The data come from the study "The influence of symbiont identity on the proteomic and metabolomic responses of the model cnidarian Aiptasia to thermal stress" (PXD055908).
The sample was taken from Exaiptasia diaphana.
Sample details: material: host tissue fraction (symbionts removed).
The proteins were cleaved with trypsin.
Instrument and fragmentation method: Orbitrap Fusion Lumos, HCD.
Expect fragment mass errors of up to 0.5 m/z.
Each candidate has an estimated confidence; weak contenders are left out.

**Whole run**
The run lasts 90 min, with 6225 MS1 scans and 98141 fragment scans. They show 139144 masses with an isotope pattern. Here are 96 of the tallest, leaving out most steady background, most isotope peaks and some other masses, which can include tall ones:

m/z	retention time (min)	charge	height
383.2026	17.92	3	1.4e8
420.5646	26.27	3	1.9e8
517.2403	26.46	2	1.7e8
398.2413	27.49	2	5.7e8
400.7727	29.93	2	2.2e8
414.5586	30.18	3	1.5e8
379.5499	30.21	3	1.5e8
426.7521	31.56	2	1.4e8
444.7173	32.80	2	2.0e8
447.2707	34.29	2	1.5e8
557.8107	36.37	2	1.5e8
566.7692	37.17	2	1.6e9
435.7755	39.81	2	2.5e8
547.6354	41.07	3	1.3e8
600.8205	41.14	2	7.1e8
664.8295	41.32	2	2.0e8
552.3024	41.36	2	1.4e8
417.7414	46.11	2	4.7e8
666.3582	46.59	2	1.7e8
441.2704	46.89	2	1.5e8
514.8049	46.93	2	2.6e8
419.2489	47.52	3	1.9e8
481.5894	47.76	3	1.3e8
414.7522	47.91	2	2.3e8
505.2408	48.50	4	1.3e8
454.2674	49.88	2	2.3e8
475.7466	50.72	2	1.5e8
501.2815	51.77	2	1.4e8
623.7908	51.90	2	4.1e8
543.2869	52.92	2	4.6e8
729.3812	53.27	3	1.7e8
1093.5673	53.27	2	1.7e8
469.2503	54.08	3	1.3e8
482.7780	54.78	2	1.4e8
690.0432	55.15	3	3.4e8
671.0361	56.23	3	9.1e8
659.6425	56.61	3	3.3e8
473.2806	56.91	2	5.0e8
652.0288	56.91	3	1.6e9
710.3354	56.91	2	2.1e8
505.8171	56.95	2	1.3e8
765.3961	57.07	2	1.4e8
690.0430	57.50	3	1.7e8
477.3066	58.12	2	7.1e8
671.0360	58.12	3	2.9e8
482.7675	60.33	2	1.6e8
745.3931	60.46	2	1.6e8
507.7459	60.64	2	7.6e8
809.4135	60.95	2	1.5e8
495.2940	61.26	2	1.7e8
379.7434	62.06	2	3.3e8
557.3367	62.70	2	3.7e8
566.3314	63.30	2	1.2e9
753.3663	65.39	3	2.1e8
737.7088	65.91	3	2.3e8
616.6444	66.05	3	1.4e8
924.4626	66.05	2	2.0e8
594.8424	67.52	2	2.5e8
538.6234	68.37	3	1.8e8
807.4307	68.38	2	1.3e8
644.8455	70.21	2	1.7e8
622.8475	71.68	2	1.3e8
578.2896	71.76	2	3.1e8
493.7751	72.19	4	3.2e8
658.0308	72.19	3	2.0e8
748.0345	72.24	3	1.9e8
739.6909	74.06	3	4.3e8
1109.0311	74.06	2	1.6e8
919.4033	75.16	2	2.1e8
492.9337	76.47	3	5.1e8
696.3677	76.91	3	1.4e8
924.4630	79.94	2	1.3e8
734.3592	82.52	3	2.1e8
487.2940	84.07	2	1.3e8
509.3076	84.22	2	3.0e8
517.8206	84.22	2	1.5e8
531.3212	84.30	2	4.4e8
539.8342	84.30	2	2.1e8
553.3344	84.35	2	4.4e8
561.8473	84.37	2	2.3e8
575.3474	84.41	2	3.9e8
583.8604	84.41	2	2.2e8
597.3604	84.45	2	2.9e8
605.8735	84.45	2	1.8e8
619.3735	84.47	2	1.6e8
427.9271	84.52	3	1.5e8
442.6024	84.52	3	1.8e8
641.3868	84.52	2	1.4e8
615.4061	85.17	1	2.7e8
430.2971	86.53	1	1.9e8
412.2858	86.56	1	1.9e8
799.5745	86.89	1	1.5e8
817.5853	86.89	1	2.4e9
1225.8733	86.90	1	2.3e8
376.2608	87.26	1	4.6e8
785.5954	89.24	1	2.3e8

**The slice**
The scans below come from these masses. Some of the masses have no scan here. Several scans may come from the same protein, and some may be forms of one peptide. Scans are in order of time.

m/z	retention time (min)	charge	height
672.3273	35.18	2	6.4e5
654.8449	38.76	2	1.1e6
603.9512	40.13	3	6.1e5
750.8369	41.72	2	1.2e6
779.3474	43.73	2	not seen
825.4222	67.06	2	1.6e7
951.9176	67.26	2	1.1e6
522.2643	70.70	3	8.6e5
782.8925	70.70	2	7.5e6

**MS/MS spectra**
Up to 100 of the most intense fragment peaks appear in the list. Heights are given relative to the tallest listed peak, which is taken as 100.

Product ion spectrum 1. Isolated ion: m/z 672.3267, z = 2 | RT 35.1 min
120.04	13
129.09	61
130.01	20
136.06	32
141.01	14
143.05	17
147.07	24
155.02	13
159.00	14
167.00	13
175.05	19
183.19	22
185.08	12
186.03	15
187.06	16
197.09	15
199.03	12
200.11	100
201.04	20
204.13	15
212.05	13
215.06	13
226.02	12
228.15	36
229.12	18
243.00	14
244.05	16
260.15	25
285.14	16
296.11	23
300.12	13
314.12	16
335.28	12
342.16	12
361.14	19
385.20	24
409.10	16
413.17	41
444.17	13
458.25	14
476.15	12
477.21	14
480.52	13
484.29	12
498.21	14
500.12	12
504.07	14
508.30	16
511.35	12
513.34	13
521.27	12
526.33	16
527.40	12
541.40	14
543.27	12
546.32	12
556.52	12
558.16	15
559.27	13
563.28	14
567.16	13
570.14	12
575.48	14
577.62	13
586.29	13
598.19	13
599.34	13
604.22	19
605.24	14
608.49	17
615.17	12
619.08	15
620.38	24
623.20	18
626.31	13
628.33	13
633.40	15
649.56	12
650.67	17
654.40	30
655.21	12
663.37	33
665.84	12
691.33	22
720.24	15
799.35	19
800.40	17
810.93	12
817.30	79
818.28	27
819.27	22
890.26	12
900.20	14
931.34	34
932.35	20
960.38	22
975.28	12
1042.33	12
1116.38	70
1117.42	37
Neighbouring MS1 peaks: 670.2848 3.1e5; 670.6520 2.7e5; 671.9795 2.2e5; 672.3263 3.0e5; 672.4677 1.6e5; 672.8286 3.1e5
Ions assigned: 147.07 = y1 +K; 260.15 = y2 +I; 720.24 = y6; 817.30 = y7 +P; 931.34 = y8 +N; 1116.38 = y10 +GQ; 228.15 = b2 +NL; 285.14 = b3 +G; 413.17 = b4 +Q; 129.09 = y1-H2O; 799.35 = y7-H2O; 200.11 = a2; 385.20 = a4; 663.37 = precursor-H2O++; 818.28 = y7 isotope; 932.35 = y8 isotope; 1117.42 = y10 isotope
Interpretation: NLGQNPTDDEIK (almost certain)

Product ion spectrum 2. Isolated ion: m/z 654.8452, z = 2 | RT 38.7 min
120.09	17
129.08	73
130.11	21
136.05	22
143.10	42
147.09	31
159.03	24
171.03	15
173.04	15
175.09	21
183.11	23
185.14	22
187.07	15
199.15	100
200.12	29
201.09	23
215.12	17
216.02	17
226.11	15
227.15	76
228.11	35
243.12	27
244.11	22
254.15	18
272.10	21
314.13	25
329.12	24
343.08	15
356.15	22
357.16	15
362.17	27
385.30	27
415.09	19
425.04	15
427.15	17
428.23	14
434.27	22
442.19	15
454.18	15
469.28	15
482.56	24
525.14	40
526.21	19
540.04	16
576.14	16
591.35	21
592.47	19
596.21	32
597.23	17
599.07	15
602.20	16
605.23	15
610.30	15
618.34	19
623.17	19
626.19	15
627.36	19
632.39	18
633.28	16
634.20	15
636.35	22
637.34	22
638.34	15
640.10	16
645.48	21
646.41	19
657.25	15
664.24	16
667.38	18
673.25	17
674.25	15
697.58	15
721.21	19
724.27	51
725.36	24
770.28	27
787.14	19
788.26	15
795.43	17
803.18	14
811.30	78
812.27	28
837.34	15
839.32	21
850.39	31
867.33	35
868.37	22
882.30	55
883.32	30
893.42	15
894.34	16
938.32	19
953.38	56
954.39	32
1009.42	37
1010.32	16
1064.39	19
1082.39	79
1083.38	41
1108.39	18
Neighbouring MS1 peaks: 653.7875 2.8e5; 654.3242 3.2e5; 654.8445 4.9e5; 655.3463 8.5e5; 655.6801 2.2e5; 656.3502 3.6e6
Ions assigned: 147.09 = y1 +K; 362.17 = y4 +GTG; 525.14 = y5 +Y; 596.21 = y6 +A; 667.38 = y7 +A; 724.27 = y8 +G; 811.30 = y9 +S; 882.30 = y10 +A; 953.38 = y11 +A; 1082.39 = y12 +E; 227.15 = b2 +IL; 356.15 = b3 +E; 427.15 = b4 +A; 129.08 = y1-H2O; 187.07 = y2-NH3; 1064.39 = y12-H2O; 199.15 = a2; 136.05 = imm(Y); 526.21 = y5 isotope; 597.23 = y6 isotope; 725.36 = y8 isotope; 812.27 = y9 isotope; 883.32 = y10 isotope; 954.39 = y11 isotope; 1083.38 = y12 isotope
Interpretation: ILEAASGAAYGTGK (almost certain)

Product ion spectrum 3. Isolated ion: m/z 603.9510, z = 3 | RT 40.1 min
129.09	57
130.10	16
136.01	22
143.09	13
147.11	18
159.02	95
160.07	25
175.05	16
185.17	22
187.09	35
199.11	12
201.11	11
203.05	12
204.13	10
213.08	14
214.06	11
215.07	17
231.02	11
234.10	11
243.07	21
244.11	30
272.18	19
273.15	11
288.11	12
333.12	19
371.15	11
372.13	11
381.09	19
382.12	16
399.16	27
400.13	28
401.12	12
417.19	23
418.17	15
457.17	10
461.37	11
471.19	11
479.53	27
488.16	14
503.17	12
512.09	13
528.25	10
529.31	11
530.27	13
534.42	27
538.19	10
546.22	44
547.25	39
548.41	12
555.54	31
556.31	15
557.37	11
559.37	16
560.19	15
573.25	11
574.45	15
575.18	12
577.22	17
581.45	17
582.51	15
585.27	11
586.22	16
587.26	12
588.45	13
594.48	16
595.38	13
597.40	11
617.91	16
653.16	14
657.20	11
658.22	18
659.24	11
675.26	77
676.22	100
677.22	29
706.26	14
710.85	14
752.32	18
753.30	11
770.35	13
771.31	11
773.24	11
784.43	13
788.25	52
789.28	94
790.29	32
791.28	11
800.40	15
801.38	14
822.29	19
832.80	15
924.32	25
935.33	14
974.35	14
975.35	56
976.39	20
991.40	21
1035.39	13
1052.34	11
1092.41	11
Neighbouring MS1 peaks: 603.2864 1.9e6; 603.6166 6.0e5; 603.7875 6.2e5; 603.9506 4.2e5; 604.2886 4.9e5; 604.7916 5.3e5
Ions assigned: 147.11 = y1 +K; 559.37 = y5; 784.43 = y13++; 243.07 = b2 +EL; 399.16 = b3 +R; 244.11 = b4++ +S; 975.35 = b8; 488.16 = b8++; 676.22 = b11++ +EM[Oxidation]V; 129.09 = y1-H2O; 215.07 = a2; 371.15 = a3; 706.26 = y6 or y12++; 976.39 = b8 isotope
Interpretation: ELRSLDC[Carbamidomethyl]TEM[Oxidation]VPSEK (less likely)

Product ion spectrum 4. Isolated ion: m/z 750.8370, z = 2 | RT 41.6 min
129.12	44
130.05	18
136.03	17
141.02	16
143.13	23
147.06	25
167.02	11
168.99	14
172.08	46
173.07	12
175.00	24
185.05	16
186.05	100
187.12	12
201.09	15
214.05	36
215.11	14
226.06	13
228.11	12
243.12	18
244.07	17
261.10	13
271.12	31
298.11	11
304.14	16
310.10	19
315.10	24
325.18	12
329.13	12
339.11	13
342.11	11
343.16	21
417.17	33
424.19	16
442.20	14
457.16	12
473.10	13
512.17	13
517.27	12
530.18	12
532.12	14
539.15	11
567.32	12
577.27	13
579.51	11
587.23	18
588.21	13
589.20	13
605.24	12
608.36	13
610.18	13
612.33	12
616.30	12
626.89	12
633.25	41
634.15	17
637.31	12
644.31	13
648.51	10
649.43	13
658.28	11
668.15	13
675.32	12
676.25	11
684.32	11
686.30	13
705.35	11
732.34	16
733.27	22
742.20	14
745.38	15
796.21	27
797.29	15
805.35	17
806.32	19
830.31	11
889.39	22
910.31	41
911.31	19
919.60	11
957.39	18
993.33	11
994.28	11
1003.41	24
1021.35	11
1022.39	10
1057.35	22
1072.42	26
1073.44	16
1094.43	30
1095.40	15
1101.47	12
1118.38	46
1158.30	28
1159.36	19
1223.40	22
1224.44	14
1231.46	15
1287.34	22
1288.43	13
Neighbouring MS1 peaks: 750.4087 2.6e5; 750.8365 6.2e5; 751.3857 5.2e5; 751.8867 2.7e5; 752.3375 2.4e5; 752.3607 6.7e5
Ions assigned: 175.00 = y1 +R; 304.14 = y2 +E; 417.17 = y3 +I; 532.12 = y4 +D; 633.25 = y5 +T; 796.21 = y6 +Y; 910.31 = y7 +N; 1057.35 = y8 +M[Oxidation]; 1158.30 = y9 +T; 1287.34 = y10 +E; 644.31 = y10++; 214.05 = b2 +NV; 343.16 = b3 +E; 186.05 = a2; 315.10 = a3; 136.03 = imm(Y); 634.15 = y5 isotope; 797.29 = y6 isotope; 911.31 = y7 isotope; 1159.36 = y9 isotope; 1288.43 = y10 isotope
Interpretation: NVETM[Oxidation]NYTDIER (almost certain)

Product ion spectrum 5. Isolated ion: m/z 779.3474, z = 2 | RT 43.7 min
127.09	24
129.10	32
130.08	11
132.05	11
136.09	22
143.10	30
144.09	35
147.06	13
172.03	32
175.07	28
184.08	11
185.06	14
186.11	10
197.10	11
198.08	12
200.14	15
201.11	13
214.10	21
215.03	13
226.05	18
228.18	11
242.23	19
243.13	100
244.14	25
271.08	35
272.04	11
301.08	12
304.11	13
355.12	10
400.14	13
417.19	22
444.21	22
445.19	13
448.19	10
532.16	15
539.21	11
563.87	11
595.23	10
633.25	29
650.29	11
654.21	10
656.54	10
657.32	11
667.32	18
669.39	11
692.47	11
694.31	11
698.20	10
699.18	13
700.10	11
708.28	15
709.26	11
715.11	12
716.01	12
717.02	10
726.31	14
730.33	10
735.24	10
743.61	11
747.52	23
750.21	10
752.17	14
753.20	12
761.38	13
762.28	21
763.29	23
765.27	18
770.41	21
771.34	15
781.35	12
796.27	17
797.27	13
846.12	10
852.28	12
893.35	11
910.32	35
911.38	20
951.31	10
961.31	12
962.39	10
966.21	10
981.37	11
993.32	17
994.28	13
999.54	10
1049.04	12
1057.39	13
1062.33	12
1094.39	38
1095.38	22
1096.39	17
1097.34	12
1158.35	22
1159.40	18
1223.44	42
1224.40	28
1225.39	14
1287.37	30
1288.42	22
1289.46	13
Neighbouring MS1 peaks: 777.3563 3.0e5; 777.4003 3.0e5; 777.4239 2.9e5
Compared with scan 4, this peptide measures about 57.02 Da heavier. The peaks in common include scan 4's y3, y4, y5, y6, y7, y8, y9 and y10. Moved by the same mass: that scan's b2 to 271.08, b3 to 400.14.
Ions assigned: 175.07 = y1 +R; 304.11 = y2 +E; 417.19 = y3 +I; 532.16 = y4 +D; 633.25 = y5 +T; 796.27 = y6 +Y; 910.32 = y7 +N; 1057.39 = y8 +M[Oxidation]; 1158.35 = y9 +T; 1287.37 = y10 +E; 172.03 = b1 +[Carbamidomethyl]-N; 271.08 = b2 +V; 400.14 = b3 +E; 762.28 = b6 +TM[Oxidation]N; 893.35 = y7-NH3; 144.09 = a1; 243.13 = a2; 770.41 = precursor-H2O++; 136.09 = imm(Y); 911.38 = y7 isotope; 1159.40 = y9 isotope; 1288.42 = y10 isotope
Interpretation: [Carbamidomethyl]-NVETM[Oxidation]NYTDIER (highly likely); or NVE[Carbamidomethyl]TM[Oxidation]NYTDIER (less likely)

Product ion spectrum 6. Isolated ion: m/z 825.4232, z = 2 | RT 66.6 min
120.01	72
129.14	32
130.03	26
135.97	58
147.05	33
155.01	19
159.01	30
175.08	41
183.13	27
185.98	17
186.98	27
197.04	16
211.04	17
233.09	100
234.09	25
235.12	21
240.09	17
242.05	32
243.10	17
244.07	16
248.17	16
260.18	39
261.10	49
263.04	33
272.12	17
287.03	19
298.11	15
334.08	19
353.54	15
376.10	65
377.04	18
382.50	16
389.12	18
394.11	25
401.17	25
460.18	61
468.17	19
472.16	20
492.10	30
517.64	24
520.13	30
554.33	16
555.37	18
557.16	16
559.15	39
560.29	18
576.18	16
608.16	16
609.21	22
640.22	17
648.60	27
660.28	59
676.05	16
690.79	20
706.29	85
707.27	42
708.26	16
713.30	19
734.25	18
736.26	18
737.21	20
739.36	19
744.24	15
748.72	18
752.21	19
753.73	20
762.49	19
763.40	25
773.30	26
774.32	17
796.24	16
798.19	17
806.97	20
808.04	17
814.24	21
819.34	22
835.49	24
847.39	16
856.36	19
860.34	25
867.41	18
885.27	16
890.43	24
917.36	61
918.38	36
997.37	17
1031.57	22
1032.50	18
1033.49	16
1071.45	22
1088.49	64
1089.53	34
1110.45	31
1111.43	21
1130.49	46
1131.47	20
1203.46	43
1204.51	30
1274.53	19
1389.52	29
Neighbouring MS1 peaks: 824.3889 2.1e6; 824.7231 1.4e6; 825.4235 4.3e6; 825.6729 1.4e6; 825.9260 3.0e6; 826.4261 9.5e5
Ions assigned: 147.05 = y1 +K; 260.18 = y2 +L; 389.12 = y3 +E; 460.18 = y4 +A; 559.15 = y5 +V; 660.28 = y6 +T; 773.30 = y7 +I; 860.34 = y8 +S; 917.36 = y9 +G; 1031.57 = y10 +N; 1088.49 = y11 +G; 1203.46 = y12 +D; 1274.53 = y13 +A; 1389.52 = y14 +D; 261.10 = b2 +IF; 376.10 = b3 +D; 242.05 = y2-H2O; 1071.45 = y11-NH3; 233.09 = a2; 120.01 = imm(F); 377.04 = b3 isotope; 560.29 = y5 isotope; 918.38 = y9 isotope; 1089.53 = y11 isotope; 1204.51 = y12 isotope
Interpretation: IFDADGNGSITVAELK (almost certain)

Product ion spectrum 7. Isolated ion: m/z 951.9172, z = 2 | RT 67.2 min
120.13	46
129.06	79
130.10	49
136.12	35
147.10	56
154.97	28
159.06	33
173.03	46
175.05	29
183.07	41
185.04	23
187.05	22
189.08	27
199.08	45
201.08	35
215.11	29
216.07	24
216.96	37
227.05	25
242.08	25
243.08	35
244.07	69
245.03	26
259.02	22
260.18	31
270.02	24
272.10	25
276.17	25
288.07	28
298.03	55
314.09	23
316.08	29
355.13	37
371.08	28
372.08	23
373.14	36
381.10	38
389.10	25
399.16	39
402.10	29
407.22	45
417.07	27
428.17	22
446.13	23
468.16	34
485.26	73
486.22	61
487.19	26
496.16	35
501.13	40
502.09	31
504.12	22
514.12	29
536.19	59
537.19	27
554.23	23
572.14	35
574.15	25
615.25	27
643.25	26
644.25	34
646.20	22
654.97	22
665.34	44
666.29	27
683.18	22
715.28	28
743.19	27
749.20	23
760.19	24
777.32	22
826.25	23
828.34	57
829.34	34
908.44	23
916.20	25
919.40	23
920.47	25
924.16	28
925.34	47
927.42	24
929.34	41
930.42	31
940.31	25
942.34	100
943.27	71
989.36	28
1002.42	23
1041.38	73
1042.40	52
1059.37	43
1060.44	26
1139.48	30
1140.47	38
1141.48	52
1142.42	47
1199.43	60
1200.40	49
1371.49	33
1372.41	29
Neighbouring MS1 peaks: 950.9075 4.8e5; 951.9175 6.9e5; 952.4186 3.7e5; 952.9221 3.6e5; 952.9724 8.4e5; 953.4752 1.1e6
Ions assigned: 147.10 = y1 +K; 260.18 = y2 +I; 407.22 = y3 +F; 536.19 = y4 +E; 665.34 = y5 +E; 828.34 = y6 +Y; 942.34 = y7 +N; 1041.38 = y8 +V; 1142.42 = y9 +T; 1199.43 = y10 +G; 1371.49 = y12 +GD; 201.08 = b2 +EA; 316.08 = b3 +D; 417.07 = b4 +T; 129.06 = y1-H2O; 242.08 = y2-H2O; 183.07 = b2-H2O; 298.03 = b3-H2O; 514.12 = b5-H2O; 743.19 = b8-H2O; 173.03 = a2; 288.07 = a3; 389.10 = a4; 504.12 = a5; 120.13 = imm(F); 136.12 = imm(Y); 537.19 = y4 isotope; 829.34 = y6 isotope; 1042.40 = y8 isotope; 1200.40 = y10 isotope; 1372.41 = y12 isotope
Interpretation: EADTDGDGTVNYEEFIK (almost certain)

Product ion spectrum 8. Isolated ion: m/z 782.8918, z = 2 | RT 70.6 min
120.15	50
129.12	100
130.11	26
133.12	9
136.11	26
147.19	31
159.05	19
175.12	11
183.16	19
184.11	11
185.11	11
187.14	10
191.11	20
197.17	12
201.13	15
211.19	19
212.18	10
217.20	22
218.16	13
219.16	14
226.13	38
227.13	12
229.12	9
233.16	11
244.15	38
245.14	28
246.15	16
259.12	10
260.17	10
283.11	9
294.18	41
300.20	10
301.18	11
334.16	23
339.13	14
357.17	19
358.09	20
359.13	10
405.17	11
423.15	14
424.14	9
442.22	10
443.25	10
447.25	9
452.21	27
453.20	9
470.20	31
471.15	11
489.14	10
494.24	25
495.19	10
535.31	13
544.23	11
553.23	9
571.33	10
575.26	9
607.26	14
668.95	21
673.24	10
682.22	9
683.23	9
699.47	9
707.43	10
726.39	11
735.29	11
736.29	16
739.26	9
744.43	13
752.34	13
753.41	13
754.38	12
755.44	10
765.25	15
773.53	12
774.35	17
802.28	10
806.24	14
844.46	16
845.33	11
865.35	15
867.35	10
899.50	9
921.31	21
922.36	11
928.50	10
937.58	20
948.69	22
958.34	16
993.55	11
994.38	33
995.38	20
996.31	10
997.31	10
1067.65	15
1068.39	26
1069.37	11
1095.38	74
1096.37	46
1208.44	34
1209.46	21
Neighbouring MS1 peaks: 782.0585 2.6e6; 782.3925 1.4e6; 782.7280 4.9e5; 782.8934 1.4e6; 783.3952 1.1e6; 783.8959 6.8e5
Ions assigned: 147.19 = y1 +K; 294.18 = y2 +F; 423.15 = y3 +E; 494.24 = y4 +A; 607.26 = y5 +I; 736.29 = y6 +E; 865.35 = y7 +E; 994.38 = y8 +E; 1095.38 = y9 +T; 1208.44 = y10 +L; 668.95 = y11++ +K; 229.12 = b2 +[Acetyl]-AD; 357.17 = b3 +K; 470.20 = b4 +L; 571.33 = b5 +T; 958.34 = b8 +EEE; 129.12 = y1-H2O; 405.17 = y3-H2O; 339.13 = b3-H2O; 452.21 = b4-H2O; 553.23 = b5-H2O; 682.22 = b6-H2O; 683.23 = b6-NH3; 201.13 = a2; 442.22 = a4; 120.15 = imm(F); 471.15 = b4 isotope; 495.19 = y4 isotope; 995.38 = y8 isotope; 1096.37 = y9 isotope; 1209.46 = y10 isotope
Interpretation: [Acetyl]-ADKLTEEEIAEFK (almost certain)

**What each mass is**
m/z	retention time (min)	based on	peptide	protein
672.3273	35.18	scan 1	NLGQNPTDDEIK	EF-hand domain-containing protein (A0A913Y7F0)
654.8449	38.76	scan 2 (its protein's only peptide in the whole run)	ILEAASGAAYGTGK	Coactosin-like protein (A0A913WUR8) (rests on one peptide)
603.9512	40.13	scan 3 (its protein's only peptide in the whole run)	ELRSLDC[Carbamidomethyl]TEM[Oxidation]VPSEK (only a guess)	Translin-associated factor X-interacting protein 1 N-terminal domain-containing protein (A0A913XV41), if the peptide is right (rests on one peptide)
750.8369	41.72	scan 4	NVETM[Oxidation]NYTDIER	Dihydrolipoyllysine-residue succinyltransferase component of 2-oxoglutarate dehydrogenase complex, mitochondrial (A0A913YGT5)
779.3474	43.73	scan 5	[Carbamidomethyl]-NVETM[Oxidation]NYTDIER (site uncertain)	Dihydrolipoyllysine-residue succinyltransferase component of 2-oxoglutarate dehydrogenase complex, mitochondrial (A0A913YGT5)
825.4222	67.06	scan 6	IFDADGNGSITVAELK	EF-hand domain-containing protein (A0A913Y7F0)
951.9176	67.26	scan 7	EADTDGDGTVNYEEFIK	EF-hand domain-containing protein (A0A913Y7F0)
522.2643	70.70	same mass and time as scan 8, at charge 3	[Acetyl]-ADKLTEEEIAEFK	EF-hand domain-containing protein (A0A913Y7F0)
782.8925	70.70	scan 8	[Acetyl]-ADKLTEEEIAEFK	EF-hand domain-containing protein (A0A913Y7F0)

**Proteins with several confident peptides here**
- Scans 1, 6, 7 and 8: 4 peptides of EF-hand domain-containing protein (A0A913Y7F0). These scans cover residues 2-14, 39-50, 92-107 and 128-144 of its 152 residues.